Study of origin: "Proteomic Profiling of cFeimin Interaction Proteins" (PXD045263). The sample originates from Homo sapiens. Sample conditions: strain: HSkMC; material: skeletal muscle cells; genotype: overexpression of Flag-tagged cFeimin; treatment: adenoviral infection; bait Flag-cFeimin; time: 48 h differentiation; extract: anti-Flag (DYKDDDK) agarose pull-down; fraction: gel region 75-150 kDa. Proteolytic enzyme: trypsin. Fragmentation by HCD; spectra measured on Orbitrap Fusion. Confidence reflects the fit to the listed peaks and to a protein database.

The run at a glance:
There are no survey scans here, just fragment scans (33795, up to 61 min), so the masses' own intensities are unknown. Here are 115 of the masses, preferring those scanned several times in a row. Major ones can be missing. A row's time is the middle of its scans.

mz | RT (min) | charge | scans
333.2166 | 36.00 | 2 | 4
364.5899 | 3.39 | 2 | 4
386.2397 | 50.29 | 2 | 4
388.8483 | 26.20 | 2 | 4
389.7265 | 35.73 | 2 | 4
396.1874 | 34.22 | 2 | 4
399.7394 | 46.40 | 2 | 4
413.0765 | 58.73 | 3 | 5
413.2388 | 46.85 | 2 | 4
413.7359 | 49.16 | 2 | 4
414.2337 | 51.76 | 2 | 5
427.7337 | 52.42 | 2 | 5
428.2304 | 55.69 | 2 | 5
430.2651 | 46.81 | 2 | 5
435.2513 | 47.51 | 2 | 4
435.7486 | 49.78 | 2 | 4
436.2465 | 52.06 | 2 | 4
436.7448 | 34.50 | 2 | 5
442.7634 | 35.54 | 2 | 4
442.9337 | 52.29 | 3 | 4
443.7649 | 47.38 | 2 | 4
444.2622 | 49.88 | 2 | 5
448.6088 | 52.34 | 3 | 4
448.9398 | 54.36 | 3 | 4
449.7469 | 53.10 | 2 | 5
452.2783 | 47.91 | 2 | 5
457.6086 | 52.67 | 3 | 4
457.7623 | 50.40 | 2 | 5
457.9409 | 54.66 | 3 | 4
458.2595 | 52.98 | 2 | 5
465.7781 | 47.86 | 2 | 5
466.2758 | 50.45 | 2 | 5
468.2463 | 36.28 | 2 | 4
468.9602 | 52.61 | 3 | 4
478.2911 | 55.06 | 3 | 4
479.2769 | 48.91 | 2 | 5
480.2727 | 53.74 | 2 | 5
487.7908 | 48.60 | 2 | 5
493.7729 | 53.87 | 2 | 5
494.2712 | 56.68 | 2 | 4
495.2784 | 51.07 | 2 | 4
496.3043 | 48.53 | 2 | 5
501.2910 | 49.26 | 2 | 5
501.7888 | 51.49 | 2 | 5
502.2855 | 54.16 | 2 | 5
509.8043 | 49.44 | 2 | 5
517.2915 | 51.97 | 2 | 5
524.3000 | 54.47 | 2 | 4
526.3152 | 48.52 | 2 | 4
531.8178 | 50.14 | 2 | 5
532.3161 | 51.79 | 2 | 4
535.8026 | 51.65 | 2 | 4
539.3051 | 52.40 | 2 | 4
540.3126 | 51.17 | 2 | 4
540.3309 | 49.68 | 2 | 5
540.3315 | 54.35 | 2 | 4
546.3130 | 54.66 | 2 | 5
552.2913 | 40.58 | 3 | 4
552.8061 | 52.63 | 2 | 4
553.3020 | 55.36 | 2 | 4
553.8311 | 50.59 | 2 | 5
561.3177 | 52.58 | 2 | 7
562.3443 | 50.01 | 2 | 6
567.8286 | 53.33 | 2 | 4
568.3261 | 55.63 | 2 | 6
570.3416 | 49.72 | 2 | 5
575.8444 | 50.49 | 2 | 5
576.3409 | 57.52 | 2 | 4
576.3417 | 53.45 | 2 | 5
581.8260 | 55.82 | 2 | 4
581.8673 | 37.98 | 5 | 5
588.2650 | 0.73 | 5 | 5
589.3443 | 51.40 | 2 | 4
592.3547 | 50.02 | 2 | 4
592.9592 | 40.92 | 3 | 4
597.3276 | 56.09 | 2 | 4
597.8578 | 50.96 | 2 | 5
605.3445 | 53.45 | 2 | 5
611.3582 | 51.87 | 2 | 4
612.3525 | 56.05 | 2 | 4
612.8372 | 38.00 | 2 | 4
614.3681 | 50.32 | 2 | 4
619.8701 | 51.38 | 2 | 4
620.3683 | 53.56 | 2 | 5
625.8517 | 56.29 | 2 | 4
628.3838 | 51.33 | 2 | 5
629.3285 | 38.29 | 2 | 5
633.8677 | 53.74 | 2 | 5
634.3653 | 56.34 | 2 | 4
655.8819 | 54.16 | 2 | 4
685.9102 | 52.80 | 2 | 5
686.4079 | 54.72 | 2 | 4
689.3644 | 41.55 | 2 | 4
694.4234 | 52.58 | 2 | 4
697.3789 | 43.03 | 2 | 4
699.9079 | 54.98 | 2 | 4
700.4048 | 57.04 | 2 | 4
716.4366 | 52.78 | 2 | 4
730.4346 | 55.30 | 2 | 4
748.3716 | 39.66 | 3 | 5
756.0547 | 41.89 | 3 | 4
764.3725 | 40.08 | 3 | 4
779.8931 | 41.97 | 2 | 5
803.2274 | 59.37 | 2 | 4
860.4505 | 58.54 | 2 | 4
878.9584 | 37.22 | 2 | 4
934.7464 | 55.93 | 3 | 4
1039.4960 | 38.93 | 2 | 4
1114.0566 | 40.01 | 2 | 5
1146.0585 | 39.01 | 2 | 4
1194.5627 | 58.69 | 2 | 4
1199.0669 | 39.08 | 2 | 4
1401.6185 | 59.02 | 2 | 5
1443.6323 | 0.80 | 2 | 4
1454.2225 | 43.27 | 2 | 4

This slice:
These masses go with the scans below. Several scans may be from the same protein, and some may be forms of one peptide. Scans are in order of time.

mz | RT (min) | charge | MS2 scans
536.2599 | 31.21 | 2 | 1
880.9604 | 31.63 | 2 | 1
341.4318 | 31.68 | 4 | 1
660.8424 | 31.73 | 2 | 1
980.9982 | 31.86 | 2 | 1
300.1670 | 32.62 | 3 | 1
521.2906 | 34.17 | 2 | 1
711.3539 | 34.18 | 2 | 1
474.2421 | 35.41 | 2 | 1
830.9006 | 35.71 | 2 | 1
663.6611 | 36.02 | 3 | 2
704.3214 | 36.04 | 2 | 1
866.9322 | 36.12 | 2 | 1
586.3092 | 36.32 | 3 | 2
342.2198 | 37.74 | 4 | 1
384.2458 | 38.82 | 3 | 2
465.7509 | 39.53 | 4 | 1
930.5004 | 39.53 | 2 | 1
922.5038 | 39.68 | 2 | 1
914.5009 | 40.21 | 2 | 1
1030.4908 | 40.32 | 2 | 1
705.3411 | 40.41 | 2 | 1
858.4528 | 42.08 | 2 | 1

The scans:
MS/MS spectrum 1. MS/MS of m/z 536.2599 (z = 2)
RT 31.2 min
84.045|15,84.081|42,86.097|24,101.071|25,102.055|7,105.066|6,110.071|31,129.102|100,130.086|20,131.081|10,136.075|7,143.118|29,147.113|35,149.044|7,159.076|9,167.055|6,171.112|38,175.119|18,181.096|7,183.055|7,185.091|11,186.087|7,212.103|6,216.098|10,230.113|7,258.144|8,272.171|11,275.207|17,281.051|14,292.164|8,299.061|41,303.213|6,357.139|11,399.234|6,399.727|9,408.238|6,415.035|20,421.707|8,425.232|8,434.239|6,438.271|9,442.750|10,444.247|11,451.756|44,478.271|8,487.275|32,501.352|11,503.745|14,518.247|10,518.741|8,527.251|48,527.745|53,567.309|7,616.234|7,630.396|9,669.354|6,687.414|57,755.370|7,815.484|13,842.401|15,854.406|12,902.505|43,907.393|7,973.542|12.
Fragment annotation: 147.113 y1, 275.207 y2, 438.271 y3, 567.309 y4, 755.370 y6, 842.401 y7, 421.707 y7++, 230.113 b2, 129.102 y1-H2O, 130.086 y1-NH3, 212.103 b2-H2O, 357.139 b4-NH3, 616.234 b6-H2O, 907.393 b8-H2O, 101.071 a1, 527.251 parent-H2O++, 527.745 parent-NH3++, 84.045 immonium E-H2O, 84.081 immonium K-NH3, 102.055 immonium E, 136.075 immonium Y
Hits: {"QTSGMEYKK": "99%"}
Source protein: Calnexin (CANX, P27824)

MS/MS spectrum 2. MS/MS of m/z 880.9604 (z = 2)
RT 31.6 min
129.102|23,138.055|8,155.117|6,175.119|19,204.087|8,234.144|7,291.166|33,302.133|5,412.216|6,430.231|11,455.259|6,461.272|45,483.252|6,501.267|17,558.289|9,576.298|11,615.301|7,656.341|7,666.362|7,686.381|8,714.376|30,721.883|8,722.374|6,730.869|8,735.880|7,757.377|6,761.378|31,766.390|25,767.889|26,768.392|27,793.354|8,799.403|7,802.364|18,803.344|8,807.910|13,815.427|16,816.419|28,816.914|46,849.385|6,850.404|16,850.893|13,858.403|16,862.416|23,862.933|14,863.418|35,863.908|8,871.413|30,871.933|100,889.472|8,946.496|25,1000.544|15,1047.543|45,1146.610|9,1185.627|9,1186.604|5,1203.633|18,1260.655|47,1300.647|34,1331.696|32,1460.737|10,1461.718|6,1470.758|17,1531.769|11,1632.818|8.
Fragment annotation: 234.144 y2, 291.166 y3, 461.272 y5, 576.298 y6, 761.378 y8, 889.472 y9, 946.496 y10, 1047.543 y11, 1146.610 y12, 1203.633 y13, 1260.655 y14, 1331.696 y15, 1460.737 y16, 730.869 y16++, 1531.769 y17, 766.390 y17++, 1632.818 y18, 816.914 y18++, 430.231 b4, 501.267 b5, 558.289 b6, 714.376 b8, 815.427 b9, 1000.544 b11, 1185.627 b13, 1300.647 b14, 1470.758 b16, 735.880 b16++, 807.910 b18++, 129.102 y1-H2O, 1186.604 y13-NH3, 757.377 y17-H2O++, 412.216 b4-H2O, 483.252 b5-H2O, 799.403 b18-NH3++, 686.381 a8, 302.133 internal-TAE
Hits: {"KTAEAGGVTGKGQDGIGSK": "99%"}
Source protein: Poly [ADP-ribose] polymerase 1 (PARP1, P09874)

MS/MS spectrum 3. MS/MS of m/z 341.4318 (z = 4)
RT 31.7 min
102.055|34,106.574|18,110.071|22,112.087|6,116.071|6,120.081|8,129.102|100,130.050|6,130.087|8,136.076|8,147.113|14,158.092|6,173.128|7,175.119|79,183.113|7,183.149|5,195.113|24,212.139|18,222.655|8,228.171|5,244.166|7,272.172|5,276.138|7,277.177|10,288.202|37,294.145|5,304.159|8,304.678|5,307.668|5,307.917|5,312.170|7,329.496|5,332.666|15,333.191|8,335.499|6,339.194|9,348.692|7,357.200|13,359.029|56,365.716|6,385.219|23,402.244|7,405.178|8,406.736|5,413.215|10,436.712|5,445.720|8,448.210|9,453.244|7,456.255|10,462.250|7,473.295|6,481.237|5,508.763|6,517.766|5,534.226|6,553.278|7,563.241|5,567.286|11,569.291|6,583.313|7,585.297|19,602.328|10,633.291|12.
Fragment annotation: 175.119 y1, 288.202 y2, 402.244 y3, 602.328 y5, 365.716 y6++, 276.138 b2, 405.178 b3, 534.226 b4, 633.291 b5, 445.720 b7++, 481.237 b8++, 158.092 y1-NH3, 385.219 y3-NH3, 456.255 y4-NH3, 585.297 y5-NH3, 357.200 y6-NH3++, 406.736 y7-NH3++, 212.139 b2-CH4SO, 569.291 b5-CH4SO, 436.712 b7-H2O++, 102.055 immonium E, 112.087 immonium R-NH3
Hits: {"KM(+15.99)EEVKEANIR": "99%"}
Source protein: Poly [ADP-ribose] polymerase 1 (PARP1, P09874)

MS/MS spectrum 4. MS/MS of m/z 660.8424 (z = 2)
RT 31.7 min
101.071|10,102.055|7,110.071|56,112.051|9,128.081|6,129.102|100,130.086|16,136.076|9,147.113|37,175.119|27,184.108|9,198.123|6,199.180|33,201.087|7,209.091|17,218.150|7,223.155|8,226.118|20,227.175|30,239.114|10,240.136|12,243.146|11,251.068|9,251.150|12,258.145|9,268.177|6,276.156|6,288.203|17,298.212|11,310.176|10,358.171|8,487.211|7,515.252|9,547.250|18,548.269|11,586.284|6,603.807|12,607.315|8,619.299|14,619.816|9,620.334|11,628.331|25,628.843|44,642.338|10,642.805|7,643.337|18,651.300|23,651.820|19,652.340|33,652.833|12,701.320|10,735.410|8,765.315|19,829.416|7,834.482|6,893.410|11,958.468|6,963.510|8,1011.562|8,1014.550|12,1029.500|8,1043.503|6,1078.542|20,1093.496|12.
Fragment annotation: 147.113 y1, 276.156 y2, 607.315 y5, 735.410 y6, 834.482 y7, 963.510 y8, 1078.542 y9, 243.146 b2, 358.171 b3, 487.211 b4, 586.284 b5, 129.102 y1-H2O, 130.086 y1-NH3, 258.145 y2-H2O, 1014.550 y9-CH4SO, 226.118 b2-NH3, 628.843 parent-CH4SO++, 652.340 parent-NH3++, 102.055 immonium E
Hits: {"NKDEVKAM(+15.99)IEK": "99%"}
Source protein: Poly [ADP-ribose] polymerase 1 (PARP1, P09874)

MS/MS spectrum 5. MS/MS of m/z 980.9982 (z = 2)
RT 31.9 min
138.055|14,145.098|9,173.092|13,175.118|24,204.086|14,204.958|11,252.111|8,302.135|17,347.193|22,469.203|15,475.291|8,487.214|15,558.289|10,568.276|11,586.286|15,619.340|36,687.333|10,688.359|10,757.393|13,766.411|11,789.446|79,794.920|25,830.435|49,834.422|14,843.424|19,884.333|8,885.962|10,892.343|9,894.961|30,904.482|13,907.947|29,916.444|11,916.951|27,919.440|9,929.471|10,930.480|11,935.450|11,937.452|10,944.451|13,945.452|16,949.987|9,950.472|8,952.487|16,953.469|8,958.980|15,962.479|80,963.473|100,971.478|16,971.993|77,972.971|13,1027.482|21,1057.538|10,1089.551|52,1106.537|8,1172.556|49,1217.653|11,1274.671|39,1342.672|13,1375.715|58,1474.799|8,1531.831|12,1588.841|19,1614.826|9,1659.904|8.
Fragment annotation: 347.193 y3, 475.291 y4, 619.340 y6, 789.446 y8, 904.482 y9, 1089.551 y11, 1217.653 y12, 1274.671 y13, 1375.715 y14, 688.359 y14++, 1474.799 y15, 1531.831 y16, 766.411 y16++, 1588.841 y17, 794.920 y17++, 830.435 y18++, 894.961 y19++, 930.480 y20++, 173.092 b2, 302.135 b3, 487.214 b6, 586.286 b7, 687.333 b8, 929.471 b11, 1057.538 b12, 1172.556 b13, 1342.672 b15, 1614.826 b18, 843.424 b19++, 907.947 b20++, 757.393 y16-H2O++, 885.962 y19-H2O++, 469.203 b6-H2O, 568.276 b7-H2O, 834.422 b19-H2O++, 145.098 a2, 558.289 a7, 971.993 parent-H2O++
Hits: {"TAEAGGVTGKGQDGIGSKAEK": "99%"}
Source protein: Poly [ADP-ribose] polymerase 1 (PARP1, P09874)

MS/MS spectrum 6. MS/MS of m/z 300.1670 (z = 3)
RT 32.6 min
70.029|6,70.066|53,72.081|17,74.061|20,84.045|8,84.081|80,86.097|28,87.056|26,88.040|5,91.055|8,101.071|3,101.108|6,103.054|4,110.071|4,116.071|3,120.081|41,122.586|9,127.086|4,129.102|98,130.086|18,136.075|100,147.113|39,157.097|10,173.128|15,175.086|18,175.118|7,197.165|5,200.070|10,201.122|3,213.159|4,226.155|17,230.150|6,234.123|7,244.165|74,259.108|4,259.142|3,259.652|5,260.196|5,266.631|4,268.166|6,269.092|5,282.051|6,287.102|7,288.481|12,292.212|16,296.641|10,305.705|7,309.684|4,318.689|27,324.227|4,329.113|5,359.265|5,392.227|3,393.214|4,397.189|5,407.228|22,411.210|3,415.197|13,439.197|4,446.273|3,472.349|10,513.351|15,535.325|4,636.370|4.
Fragment annotation: 147.113 y1, 74.061 y1++, 244.165 y2, 122.586 y2++, 407.228 y3, 535.325 y4, 268.166 y4++, 636.370 y5, 318.689 y5++, 392.227 y6++, 129.102 y1-H2O, 130.086 y1-NH3, 226.155 y2-H2O, 259.652 y4-NH3++, 309.684 y5-H2O++, 87.056 a1, 234.123 a2, 230.150 internal-TK, 393.214 internal-TKY, 70.066 immonium P, 84.081 immonium K-NH3, 101.108 immonium K, 120.081 immonium F, 136.075 immonium Y
Hits: {"NFTKYPK via the M+1 peak": "98%"}
Source protein: Poly [ADP-ribose] polymerase 1 (PARP1, P09874)

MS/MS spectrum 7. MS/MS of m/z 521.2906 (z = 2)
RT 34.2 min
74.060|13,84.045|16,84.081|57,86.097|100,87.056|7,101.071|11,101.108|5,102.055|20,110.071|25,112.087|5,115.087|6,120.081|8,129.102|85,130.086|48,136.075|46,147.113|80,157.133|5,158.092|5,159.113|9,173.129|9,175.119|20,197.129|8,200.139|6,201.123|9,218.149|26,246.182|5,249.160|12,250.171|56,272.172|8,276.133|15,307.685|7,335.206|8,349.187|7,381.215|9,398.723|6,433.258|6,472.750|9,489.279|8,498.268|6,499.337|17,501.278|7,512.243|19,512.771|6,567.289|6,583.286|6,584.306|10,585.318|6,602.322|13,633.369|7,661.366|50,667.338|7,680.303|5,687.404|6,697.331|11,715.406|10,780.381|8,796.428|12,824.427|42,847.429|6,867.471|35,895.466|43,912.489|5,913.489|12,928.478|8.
Fragment annotation: 147.113 y1, 218.149 y2, 381.215 y3, 928.478 y7, 433.258 b3, 661.366 b5, 824.427 b6, 895.466 b7, 129.102 y1-H2O, 130.086 y1-NH3, 200.139 y2-H2O, 201.123 y2-NH3, 249.160 a2, 633.369 a5, 796.428 a6, 867.471 a7, 512.771 parent-NH3++, 84.045 immonium E-H2O, 84.081 immonium K-NH3, 86.097 immonium L/I, 101.108 immonium K, 102.055 immonium E, 112.087 immonium R-NH3, 136.075 immonium Y
Hits: {"LYRVEYAK": "98%"}
Source protein: Poly [ADP-ribose] polymerase 1 (PARP1, P09874)
Another precursor seems to contribute: RTTAATLM(+15.99)NAYSSR (3+, m/z 520.26): 175.119 y1, 501.278 b5, 512.243 y4, 583.286 y5, 602.322 b6, 715.406 b7

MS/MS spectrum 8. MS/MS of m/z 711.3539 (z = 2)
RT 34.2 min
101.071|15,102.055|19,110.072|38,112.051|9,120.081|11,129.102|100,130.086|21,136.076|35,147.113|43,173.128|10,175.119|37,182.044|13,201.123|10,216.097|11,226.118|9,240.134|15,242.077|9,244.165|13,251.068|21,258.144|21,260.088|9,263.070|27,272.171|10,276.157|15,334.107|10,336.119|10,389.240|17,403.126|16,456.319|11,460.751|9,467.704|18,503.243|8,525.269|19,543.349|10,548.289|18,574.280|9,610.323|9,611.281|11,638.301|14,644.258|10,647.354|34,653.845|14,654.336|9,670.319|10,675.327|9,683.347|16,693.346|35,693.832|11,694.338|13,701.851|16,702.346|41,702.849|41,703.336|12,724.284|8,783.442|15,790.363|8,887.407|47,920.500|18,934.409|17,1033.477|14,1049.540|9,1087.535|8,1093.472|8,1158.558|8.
Fragment annotation: 147.113 y1, 276.157 y2, 389.240 y3, 783.442 y7, 920.500 y8, 460.751 y8++, 1049.540 y9, 525.269 y9++, 610.323 y11++, 653.845 y12++, 260.088 b3, 934.409 b9, 467.704 b9++, 1033.477 b10, 638.301 b12++, 129.102 y1-H2O, 130.086 y1-NH3, 258.144 y2-H2O, 242.077 b3-H2O, 702.346 parent-H2O++, 702.849 parent-NH3++, 102.055 immonium E, 110.072 immonium H
Hits: {"DSGLEHSAHVLEK": "99%"}
Source protein: Poly [ADP-ribose] polymerase 1 (PARP1, P09874)

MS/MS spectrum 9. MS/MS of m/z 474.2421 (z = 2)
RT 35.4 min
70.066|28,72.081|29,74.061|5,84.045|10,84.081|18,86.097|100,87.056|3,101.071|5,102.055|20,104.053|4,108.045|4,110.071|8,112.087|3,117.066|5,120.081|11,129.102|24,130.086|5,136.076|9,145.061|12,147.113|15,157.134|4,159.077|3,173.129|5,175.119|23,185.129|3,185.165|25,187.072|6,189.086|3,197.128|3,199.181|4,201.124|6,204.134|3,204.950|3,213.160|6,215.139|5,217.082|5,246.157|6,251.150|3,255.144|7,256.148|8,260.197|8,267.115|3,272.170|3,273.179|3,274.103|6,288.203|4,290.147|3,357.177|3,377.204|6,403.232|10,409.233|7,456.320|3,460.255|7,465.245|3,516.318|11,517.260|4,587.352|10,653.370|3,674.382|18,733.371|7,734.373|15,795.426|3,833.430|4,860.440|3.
Fragment annotation: 175.119 y1, 290.147 y2, 403.232 y3, 516.318 y4, 587.352 y5, 674.382 y6, 860.440 y8, 145.061 b2, 274.103 b3, 117.066 a2, 465.245 parent-H2O++, 84.045 immonium E-H2O, 86.097 immonium L/I, 102.055 immonium E, 112.087 immonium R-NH3
Hits: {"SGESAILDR": "99%"}
Source protein: Poly [ADP-ribose] polymerase 1 (PARP1, P09874)

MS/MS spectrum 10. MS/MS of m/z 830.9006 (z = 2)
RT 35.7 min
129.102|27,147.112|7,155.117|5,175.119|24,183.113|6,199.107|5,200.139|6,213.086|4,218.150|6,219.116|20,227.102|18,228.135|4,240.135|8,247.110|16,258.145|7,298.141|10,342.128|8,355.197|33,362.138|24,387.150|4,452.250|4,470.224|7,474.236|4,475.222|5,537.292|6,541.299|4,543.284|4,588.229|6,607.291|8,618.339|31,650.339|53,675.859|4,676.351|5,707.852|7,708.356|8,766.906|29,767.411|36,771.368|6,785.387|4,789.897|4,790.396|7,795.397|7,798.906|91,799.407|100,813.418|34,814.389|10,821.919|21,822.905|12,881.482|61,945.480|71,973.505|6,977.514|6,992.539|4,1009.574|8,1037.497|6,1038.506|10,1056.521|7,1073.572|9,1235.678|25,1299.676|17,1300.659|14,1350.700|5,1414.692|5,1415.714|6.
Fragment annotation: 175.119 y1, 607.291 y5, 945.480 y8, 1073.572 y9, 537.292 y9++, 1299.676 y11, 650.339 y11++, 1414.692 y12, 707.852 y12++, 247.110 b2, 362.138 b3, 588.229 b5, 543.284 y5-CH4SO, 881.482 y8-CH4SO, 1009.574 y9-CH4SO, 1235.678 y11-CH4SO, 618.339 y11-CH4SO++, 1350.700 y12-CH4SO, 183.113 b2-CH4SO, 298.141 b3-CH4SO, 1037.497 b9-NH3, 219.116 a2, 798.906 parent-CH4SO++, 342.128 internal-DPE, 355.197 internal-PEK, 452.250 internal-PEKP, 470.224 internal-DPEK, 708.356 y12++ isotope, 799.407 parent-CH4SO++ isotope
Hits: {"M(+15.99)VDPEKPQLGM(+15.99)IDR": "90%"}
Source protein: Poly [ADP-ribose] polymerase 1 (PARP1, P09874)

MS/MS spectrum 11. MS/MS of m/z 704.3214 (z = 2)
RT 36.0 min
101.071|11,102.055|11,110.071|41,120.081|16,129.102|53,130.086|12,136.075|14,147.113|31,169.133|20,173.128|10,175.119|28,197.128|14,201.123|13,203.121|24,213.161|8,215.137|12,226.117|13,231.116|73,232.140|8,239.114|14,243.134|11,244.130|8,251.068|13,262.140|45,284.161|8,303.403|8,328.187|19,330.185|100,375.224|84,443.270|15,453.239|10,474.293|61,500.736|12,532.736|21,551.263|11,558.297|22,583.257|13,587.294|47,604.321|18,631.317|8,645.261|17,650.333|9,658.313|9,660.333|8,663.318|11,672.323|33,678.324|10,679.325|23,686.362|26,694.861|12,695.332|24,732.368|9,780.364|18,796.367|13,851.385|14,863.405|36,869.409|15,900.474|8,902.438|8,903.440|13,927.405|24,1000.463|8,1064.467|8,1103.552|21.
Fragment annotation: 175.119 y1, 679.325 y5, 780.364 y6, 927.405 y7, 1064.467 y8, 532.736 y8++, 583.257 y9++, 243.134 b2, 863.405 y7-CH4SO, 1000.463 y8-CH4SO, 500.736 y8-CH4SO++, 551.263 y9-CH4SO++, 215.137 a2, 672.323 parent-CH4SO++, 102.055 immonium E, 110.071 immonium H, 120.081 immonium F
Hits: {"LETHM(+15.99)TPEMFR": "75%", "none of these": "25%"}
Source protein: ATP-dependent RNA helicase A (DHX9, Q08211), if the peptide is right

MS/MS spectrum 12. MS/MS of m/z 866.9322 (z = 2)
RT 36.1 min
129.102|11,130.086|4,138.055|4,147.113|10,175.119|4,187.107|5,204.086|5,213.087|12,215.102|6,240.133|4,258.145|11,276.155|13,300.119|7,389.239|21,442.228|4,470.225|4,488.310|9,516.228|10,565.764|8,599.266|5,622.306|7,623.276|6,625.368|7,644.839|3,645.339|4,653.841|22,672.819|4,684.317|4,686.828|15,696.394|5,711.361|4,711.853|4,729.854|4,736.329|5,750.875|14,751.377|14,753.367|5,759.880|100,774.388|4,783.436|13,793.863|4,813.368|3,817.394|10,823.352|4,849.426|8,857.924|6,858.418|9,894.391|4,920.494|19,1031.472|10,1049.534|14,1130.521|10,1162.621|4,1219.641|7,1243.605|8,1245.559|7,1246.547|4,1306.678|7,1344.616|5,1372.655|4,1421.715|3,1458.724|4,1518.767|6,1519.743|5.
Against scan 8, this peptide measures about 311.16 Da heavier. Recurring here: scan 8's y1, y2, y3, y7, y8, y9 and y12++. Shifted by that mass, divided by the ion's charge: scan 8's b9 to 1245.559 (b12 here), b9++ to 623.276 (b12++ here), b10 to 1344.616 (b13 here), b12++ to 793.863 (b15++ here).
Fragment annotation: 147.113 y1, 276.155 y2, 389.239 y3, 488.310 y4, 625.368 y5, 696.394 y6, 783.436 y7, 920.494 y8, 1049.534 y9, 1162.621 y10, 1219.641 y11, 1306.678 y12, 653.841 y12++, 1421.715 y13, 711.361 y13++, 1518.767 y14, 759.880 y14++, 817.394 y15++, 215.102 b2, 684.317 b7, 813.368 b8, 1245.559 b12, 623.276 b12++, 1344.616 b13, 672.819 b13++, 793.863 b15++, 129.102 y1-H2O, 130.086 y1-NH3, 258.145 y2-H2O, 644.839 y12-H2O++, 750.875 y14-H2O++, 751.377 y14-NH3++, 187.107 a2, 857.924 parent-H2O++, 858.418 parent-NH3++, 213.087 internal-DP, 300.119 internal-PDS, 470.225 internal-PDSGL, 599.266 internal-PDSGLE, 645.339 y12-H2O++ isotope
Hits: {"VDPDSGLEHSAHVLEK": "99%"}
Source protein: Poly [ADP-ribose] polymerase 1 (PARP1, P09874)

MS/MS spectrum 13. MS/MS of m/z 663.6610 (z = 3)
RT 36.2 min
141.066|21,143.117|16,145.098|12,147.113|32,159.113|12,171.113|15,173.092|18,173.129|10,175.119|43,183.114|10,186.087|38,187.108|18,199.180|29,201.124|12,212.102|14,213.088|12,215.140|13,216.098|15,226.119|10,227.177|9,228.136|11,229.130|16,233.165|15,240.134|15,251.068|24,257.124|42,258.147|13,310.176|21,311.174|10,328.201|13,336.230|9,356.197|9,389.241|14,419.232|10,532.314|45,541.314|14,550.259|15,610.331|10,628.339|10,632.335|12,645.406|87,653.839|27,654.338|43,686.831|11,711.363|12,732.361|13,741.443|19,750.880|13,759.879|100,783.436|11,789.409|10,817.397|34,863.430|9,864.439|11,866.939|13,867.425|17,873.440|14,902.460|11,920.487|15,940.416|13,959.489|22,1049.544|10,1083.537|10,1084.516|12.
Relative to scan 12, the neutral mass is about 256.11 Da heavier. The peaks in common include scan 12's y3, y7, y8, y9, y12++, y13++, y14++ and y15++.
Fragment annotation: 147.113 y1, 389.241 y3, 783.436 y7, 920.487 y8, 1049.544 y9, 610.331 y11++, 653.839 y12++, 711.363 y13++, 759.879 y14++, 817.397 y15++, 866.939 y16++, 902.460 y17++, 186.087 b3, 257.124 b4, 356.197 b5, 258.147 y2-H2O, 750.880 y14-H2O++, 550.259 b7-H2O, 229.130 a4, 328.201 a5, 654.338 y12++ isotope
Hits: {"GGAAVDPDSGLEHSAHVLEK": "99%"}
Source protein: Poly [ADP-ribose] polymerase 1 (PARP1, P09874)

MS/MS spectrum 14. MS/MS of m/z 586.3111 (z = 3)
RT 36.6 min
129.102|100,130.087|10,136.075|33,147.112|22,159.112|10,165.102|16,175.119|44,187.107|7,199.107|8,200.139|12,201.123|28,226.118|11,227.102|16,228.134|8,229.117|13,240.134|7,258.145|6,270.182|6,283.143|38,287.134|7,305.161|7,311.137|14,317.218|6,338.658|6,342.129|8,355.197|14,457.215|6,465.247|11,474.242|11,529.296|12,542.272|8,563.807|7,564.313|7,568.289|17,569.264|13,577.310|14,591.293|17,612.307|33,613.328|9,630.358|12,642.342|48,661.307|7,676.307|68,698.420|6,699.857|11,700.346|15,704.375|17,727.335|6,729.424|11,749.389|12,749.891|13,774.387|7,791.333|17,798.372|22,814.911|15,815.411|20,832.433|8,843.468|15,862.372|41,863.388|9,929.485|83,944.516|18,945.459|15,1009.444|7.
Fragment annotation: 175.119 y1, 591.293 y5, 704.375 y6, 832.433 y7, 929.485 y8, 465.247 y8++, 529.296 y9++, 642.342 y11++, 699.857 y12++, 749.389 y13++, 814.911 y14++, 474.242 b4, 815.411 y7-NH3, 457.215 b4-NH3, 342.129 internal-DPE, 355.197 internal-PEK, 749.891 y13++ isotope
Hits: {"KMVDPEKPQLGMIDR": "99%"}
Source protein: Poly [ADP-ribose] polymerase 1 (PARP1, P09874)

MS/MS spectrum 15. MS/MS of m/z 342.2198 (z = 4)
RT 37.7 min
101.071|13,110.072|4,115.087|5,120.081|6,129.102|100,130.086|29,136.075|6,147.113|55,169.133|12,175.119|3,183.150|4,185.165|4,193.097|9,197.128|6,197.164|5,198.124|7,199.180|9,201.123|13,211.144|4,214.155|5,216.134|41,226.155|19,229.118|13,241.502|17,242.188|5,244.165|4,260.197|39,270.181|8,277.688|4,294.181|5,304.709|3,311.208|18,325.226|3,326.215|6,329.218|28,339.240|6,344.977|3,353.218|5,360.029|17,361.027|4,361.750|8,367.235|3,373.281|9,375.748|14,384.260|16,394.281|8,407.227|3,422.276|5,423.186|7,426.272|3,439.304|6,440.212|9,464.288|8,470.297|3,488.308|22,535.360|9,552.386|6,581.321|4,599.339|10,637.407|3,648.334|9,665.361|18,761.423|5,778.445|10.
Fragment annotation: 147.113 y1, 260.197 y2, 373.281 y3, 488.308 y4, 216.134 b2, 329.218 b3, 426.272 b4, 277.688 b5++, 326.215 b6++, 375.748 b7++, 129.102 y1-H2O, 130.086 y1-NH3, 242.188 y2-H2O, 470.297 y4-H2O, 599.339 y5-NH3, 198.124 b2-H2O, 311.208 b3-H2O, 367.235 b7-NH3++, 325.226 internal-KPV, 339.240 internal-KLP, 422.276 internal-PKPV, 440.212 internal-PVQD, 665.361 internal-PKPVQD, 101.071 immonium Q
Hits: {"SKLPKPVQDLIK": "99%"}
Source protein: Poly [ADP-ribose] polymerase 1 (PARP1, P09874)

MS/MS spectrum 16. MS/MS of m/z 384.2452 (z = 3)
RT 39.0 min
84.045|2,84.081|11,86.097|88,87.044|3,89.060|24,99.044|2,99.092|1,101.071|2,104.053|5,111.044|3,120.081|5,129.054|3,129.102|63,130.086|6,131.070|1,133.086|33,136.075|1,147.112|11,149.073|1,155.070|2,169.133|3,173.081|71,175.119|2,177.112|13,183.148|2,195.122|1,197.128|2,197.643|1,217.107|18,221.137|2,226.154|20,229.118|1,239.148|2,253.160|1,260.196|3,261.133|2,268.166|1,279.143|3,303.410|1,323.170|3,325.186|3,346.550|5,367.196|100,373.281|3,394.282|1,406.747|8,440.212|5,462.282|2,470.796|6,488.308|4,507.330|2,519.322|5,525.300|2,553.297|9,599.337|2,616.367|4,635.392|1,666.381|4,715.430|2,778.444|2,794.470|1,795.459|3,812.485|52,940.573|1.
Against scan 15, this peptide measures about 215.14 Da lighter. The peaks in common include scan 15's y1, y2, y3 and y4.
Fragment annotation: 147.112 y1, 260.196 y2, 373.281 y3, 488.308 y4, 616.367 y5, 715.430 y6, 812.485 y7, 406.747 y7++, 940.573 y8, 470.796 y8++, 519.322 y9++, 346.550 y9+++, 778.444 b7, 129.102 y1-H2O, 130.086 y1-NH3, 599.337 y5-NH3, 794.470 y7-H2O, 795.459 y7-NH3, 462.282 y8-NH3++, 183.148 a2, 325.186 internal-PVQ, 440.212 internal-PVQD, 553.297 internal-PVQDL, 666.381 internal-PVQDLI, 84.045 immonium Q-NH3, 84.081 immonium K-NH3, 86.097 immonium L/I, 101.071 immonium Q
Hits: {"LPKPVQDLIK": "99%"}
Source protein: Poly [ADP-ribose] polymerase 1 (PARP1, P09874)

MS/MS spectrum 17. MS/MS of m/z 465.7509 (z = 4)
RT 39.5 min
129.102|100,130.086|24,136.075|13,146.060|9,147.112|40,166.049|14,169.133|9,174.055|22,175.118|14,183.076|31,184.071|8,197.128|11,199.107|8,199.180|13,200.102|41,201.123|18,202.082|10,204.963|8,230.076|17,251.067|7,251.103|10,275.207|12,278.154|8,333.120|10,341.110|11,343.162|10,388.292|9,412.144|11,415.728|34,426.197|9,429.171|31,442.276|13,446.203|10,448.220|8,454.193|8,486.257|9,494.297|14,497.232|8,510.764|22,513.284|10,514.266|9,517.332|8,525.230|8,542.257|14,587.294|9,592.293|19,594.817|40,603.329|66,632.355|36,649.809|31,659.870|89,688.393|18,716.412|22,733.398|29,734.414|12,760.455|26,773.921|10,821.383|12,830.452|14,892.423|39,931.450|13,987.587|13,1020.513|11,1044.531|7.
Fragment annotation: 147.112 y1, 275.207 y2, 388.292 y3, 517.332 y4, 632.355 y5, 760.455 y6, 987.587 y8, 494.297 y8++, 603.329 y9++, 659.870 y10++, 716.412 y11++, 773.921 y12++, 200.102 b2, 429.171 b4, 542.257 b5, 129.102 y1-H2O, 130.086 y1-NH3, 594.817 y9-NH3++, 183.076 b2-NH3, 412.144 b4-NH3, 525.230 b5-NH3, 202.082 internal-ND-CO, 230.076 internal-ND, 333.120 internal-W(+31.99)N, 343.162 internal-NDL, 446.203 internal-IW(+31.99)N, 486.257 internal-IKDE
Hits: {"AQNDLIW(+31.99)NIKDELKK": "90%"}
Source protein: Poly [ADP-ribose] polymerase 1 (PARP1, P09874)

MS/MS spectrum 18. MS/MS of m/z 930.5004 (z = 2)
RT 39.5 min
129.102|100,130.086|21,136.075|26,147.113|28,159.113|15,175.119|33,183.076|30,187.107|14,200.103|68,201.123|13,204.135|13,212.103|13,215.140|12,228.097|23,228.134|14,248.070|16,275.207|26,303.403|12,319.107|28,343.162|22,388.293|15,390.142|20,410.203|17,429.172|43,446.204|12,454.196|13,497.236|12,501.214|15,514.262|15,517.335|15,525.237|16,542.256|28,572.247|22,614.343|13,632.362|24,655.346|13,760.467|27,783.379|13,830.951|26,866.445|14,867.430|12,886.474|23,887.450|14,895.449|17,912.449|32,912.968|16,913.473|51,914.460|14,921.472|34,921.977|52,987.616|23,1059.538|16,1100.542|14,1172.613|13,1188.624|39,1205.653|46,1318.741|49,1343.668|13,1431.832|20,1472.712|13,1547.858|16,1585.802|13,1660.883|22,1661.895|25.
The same neutral mass as scan 17, at another charge and at about the same time. The peaks in common include that scan's b4, b5, y1, y2, y3, y4, y5 and y6.
Fragment annotation: 147.113 y1, 275.207 y2, 388.293 y3, 517.335 y4, 632.362 y5, 760.467 y6, 1205.653 y9, 1318.741 y10, 1431.832 y11, 1660.883 y13, 830.951 y13++, 200.103 b2, 429.172 b4, 542.256 b5, 655.346 b6, 1100.542 b9, 1343.668 b11, 1472.712 b12, 1585.802 b13, 129.102 y1-H2O, 130.086 y1-NH3, 614.343 y5-H2O, 1188.624 y9-NH3, 886.474 y14-NH3++, 183.076 b2-NH3, 525.237 b5-NH3, 514.262 a5, 921.977 parent-NH3++, 228.134 internal-NI, 343.162 internal-NDL, 446.204 internal-IW(+31.99)N, 1661.895 y13 isotope
Hits: {"AQNDLIW(+31.99)NIKDELKK": "85%", "none of these": "15%"}
Source protein: Poly [ADP-ribose] polymerase 1 (PARP1, P09874)

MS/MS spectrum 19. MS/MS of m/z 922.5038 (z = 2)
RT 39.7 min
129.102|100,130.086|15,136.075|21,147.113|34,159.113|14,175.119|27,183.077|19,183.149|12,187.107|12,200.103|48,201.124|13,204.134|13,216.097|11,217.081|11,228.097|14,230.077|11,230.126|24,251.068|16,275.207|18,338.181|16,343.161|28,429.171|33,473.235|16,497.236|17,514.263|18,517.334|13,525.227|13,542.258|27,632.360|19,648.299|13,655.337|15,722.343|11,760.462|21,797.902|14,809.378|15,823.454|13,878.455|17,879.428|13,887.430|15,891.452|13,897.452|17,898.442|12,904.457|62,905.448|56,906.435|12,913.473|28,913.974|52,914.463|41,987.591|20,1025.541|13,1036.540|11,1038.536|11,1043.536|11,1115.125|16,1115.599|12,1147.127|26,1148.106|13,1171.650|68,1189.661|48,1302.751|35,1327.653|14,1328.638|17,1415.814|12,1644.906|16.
Against scan 17, the neutral mass is about 15.98 Da lighter. Recurring here: scan 17's b4, b5, y1, y2, y4, y5, y6 and y8.
Fragment annotation: 147.113 y1, 275.207 y2, 517.334 y4, 632.360 y5, 760.462 y6, 987.591 y8, 1189.661 y9, 1302.751 y10, 1415.814 y11, 1644.906 y13, 200.103 b2, 429.171 b4, 542.258 b5, 655.337 b6, 1327.653 b11, 129.102 y1-H2O, 130.086 y1-NH3, 1171.650 y9-H2O, 878.455 y14-NH3++, 183.077 b2-NH3, 525.227 b5-NH3, 514.263 a5, 913.974 parent-NH3++, 343.161 internal-NDL
Hits: {"AQNDLIW(+15.99)NIKDELKK": "90%"}
Source protein: Poly [ADP-ribose] polymerase 1 (PARP1, P09874)

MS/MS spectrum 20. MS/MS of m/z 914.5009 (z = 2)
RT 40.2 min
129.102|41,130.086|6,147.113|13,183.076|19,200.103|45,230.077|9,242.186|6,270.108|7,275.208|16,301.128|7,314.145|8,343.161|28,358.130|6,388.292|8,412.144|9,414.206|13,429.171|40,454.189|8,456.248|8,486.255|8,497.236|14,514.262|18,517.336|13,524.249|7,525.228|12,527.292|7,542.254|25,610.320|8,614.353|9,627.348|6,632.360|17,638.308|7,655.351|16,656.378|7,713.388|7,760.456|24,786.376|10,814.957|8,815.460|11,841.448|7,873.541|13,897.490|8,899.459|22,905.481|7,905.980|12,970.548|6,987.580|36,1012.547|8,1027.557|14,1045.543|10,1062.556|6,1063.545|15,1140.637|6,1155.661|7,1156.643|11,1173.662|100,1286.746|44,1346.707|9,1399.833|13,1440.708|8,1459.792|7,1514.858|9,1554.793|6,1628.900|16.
Compared with scan 19, the neutral mass is about 16.01 Da lighter. Shared peaks include scan 19's b4, b5, y1, y2, y4, y5, y6 and y8. Moved by the same mass: that scan's y9 to 1173.662, y10 to 1286.746, y11 to 1399.833, y13 to 1628.900.
Fragment annotation: 147.113 y1, 275.208 y2, 388.292 y3, 517.336 y4, 632.360 y5, 760.456 y6, 873.541 y7, 987.580 y8, 1173.662 y9, 1286.746 y10, 1399.833 y11, 1514.858 y12, 1628.900 y13, 814.957 y13++, 200.103 b2, 314.145 b3, 429.171 b4, 542.254 b5, 1440.708 b12, 841.448 b14++, 129.102 y1-H2O, 130.086 y1-NH3, 614.353 y5-H2O, 970.548 y8-NH3, 1155.661 y9-H2O, 1156.643 y9-NH3, 183.076 b2-NH3, 412.144 b4-NH3, 524.249 b5-H2O, 525.228 b5-NH3, 638.308 b6-NH3, 514.262 a5, 905.980 parent-NH3++, 230.077 internal-ND, 242.186 internal-IK, 301.128 internal-WN, 343.161 internal-NDL, 456.248 internal-NDLI, 486.255 internal-IKDE, 815.460 y13++ isotope
Hits: {"AQNDLIWNIKDELKK": "99%"}
Source protein: Poly [ADP-ribose] polymerase 1 (PARP1, P09874)

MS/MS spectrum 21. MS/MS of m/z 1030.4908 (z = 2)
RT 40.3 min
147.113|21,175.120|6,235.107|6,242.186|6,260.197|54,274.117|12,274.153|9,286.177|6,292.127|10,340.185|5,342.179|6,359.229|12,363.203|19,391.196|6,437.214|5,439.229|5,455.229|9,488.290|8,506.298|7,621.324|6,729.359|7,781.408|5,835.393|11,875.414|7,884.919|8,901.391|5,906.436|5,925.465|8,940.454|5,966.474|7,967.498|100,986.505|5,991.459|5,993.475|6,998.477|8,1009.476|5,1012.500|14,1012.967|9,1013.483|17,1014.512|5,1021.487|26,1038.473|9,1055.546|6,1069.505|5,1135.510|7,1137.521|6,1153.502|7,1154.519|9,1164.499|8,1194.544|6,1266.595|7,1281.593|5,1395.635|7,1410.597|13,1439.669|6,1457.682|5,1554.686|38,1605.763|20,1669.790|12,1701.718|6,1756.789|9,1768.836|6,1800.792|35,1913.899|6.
Fragment annotation: no assignments
Hits: unidentified

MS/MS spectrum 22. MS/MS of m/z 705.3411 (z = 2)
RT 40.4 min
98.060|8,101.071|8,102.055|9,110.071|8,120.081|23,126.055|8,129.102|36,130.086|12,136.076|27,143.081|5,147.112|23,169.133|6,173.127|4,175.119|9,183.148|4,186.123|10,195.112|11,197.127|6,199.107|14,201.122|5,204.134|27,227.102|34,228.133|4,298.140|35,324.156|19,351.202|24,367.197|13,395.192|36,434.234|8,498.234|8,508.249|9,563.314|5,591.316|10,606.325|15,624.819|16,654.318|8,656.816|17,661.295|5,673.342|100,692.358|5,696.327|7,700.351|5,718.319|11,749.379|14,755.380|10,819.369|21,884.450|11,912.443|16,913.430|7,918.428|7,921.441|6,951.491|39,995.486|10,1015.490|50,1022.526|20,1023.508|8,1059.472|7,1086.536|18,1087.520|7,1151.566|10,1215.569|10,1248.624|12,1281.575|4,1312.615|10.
Fragment annotation: 147.112 y1, 204.134 y2, 351.202 y3, 498.234 y4, 661.295 y5, 718.319 y6, 819.369 y7, 918.428 y8, 1015.490 y9, 508.249 y9++, 1086.536 y10, 1215.569 y11, 1312.615 y12, 656.816 y12++, 195.112 b2, 324.156 b3, 395.192 b4, 591.316 b6, 692.358 b7, 749.379 b8, 912.443 b9, 1059.472 b10, 129.102 y1-H2O, 130.086 y1-NH3, 186.123 y2-H2O, 951.491 y9-CH4SO, 1022.526 y10-CH4SO, 1151.566 y11-CH4SO, 1248.624 y12-CH4SO, 624.819 y12-CH4SO++, 995.486 b10-CH4SO, 367.197 a4, 563.314 a6, 884.450 a9, 673.342 parent-CH4SO++, 696.327 parent-H2O++, 169.133 internal-PV-CO, 173.127 internal-VT-CO, 197.127 internal-PV, 199.107 internal-PE-CO, 201.122 internal-VT, 227.102 internal-PE, 298.140 internal-PEA, 102.055 immonium E, 120.081 immonium F, 136.076 immonium Y
Hits: {"PPEAPVTGYM(+15.99)FGK": "99%"}
Source protein: Poly [ADP-ribose] polymerase 1 (PARP1, P09874)

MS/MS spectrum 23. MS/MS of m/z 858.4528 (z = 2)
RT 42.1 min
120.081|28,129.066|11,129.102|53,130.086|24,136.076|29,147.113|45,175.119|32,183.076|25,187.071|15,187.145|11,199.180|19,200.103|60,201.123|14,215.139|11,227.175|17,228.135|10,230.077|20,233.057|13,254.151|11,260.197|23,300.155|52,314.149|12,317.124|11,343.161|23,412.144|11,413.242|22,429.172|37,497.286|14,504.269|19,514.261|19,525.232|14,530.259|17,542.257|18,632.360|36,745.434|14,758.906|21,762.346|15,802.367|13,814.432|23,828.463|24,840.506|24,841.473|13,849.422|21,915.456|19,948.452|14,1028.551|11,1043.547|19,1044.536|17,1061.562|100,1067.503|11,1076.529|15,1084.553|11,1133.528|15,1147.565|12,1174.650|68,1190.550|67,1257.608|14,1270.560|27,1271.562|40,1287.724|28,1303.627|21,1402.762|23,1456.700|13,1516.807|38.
Relative to scan 19, the neutral mass is about 128.10 Da lighter. The peaks in common include scan 19's b2, b4, b5 and y1. Shifted by that mass: scan 19's y5 to 504.269 (y4 here), y6 to 632.360 (y5 here), y9 to 1061.562 (y8 here), y10 to 1174.650 (y9 here), y11 to 1287.724 (y10 here).
Fragment annotation: 147.113 y1, 260.197 y2, 504.269 y4, 632.360 y5, 745.434 y6, 1061.562 y8, 1174.650 y9, 1287.724 y10, 1402.762 y11, 1516.807 y12, 758.906 y12++, 200.103 b2, 314.149 b3, 429.172 b4, 542.257 b5, 1084.553 b9, 1456.700 b12, 129.102 y1-H2O, 130.086 y1-NH3, 841.473 y7-H2O, 1043.547 y8-H2O, 1044.536 y8-NH3, 814.432 y13-NH3++, 183.076 b2-NH3, 412.144 b4-NH3, 525.232 b5-NH3, 1067.503 b9-NH3, 514.261 a5, 199.180 internal-LI-CO, 227.175 internal-LI, 228.135 internal-NI, 230.077 internal-ND, 317.124 internal-W(+15.99)N, 343.161 internal-NDL
Hits: {"AQNDLIW(+15.99)NIKDELK": "75%", "none of these": "25%"}
Source protein: Poly [ADP-ribose] polymerase 1 (PARP1, P09874), if the peptide is right

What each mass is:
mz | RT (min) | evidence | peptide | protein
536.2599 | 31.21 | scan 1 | QTSGMEYKK | CANX
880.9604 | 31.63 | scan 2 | KTAEAGGVTGKGQDGIGSK | PARP1
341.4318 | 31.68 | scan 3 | KM(+15.99)EEVKEANIR | PARP1
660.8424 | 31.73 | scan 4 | NKDEVKAM(+15.99)IEK | PARP1
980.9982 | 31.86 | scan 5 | TAEAGGVTGKGQDGIGSKAEK | PARP1
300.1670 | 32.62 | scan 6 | NFTKYPK via the M+1 peak | PARP1
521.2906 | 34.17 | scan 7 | LYRVEYAK | PARP1
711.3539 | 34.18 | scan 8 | DSGLEHSAHVLEK | PARP1
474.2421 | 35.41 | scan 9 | SGESAILDR | PARP1
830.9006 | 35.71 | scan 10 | M(+15.99)VDPEKPQLGM(+15.99)IDR | PARP1
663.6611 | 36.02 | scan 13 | GGAAVDPDSGLEHSAHVLEK | PARP1
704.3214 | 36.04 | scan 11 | LETHM(+15.99)TPEMFR (uncertain) | DHX9, if the peptide is right
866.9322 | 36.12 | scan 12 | VDPDSGLEHSAHVLEK | PARP1
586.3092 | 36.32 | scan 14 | KMVDPEKPQLGMIDR | PARP1
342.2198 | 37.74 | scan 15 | SKLPKPVQDLIK | PARP1
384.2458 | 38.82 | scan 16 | LPKPVQDLIK | PARP1
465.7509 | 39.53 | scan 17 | AQNDLIW(+31.99)NIKDELKK | PARP1
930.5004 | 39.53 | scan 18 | AQNDLIW(+31.99)NIKDELKK | PARP1
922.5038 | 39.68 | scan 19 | AQNDLIW(+15.99)NIKDELKK | PARP1
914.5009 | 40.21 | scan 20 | AQNDLIWNIKDELKK | PARP1
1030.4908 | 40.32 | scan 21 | unknown | -
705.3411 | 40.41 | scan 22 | PPEAPVTGYM(+15.99)FGK | PARP1
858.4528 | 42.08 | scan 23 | AQNDLIW(+15.99)NIKDELK (uncertain) | PARP1, if the peptide is right

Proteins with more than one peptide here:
- Scans 2, 3, 4, 5, 6, 7, 8, 9, 10, 12, 13, 14, 15, 16, 17, 18, 19, 20 and 22: 16 peptides of Poly [ADP-ribose] polymerase 1 (PARP1, P09874). These scans cover residues 8-15, 87-108, 142-156, 240-254, 274-282, 404-414, 442-452, 529-548, 630-636, 663-674 and 881-893 of its 1014 residues. Scan 23 may belong here too.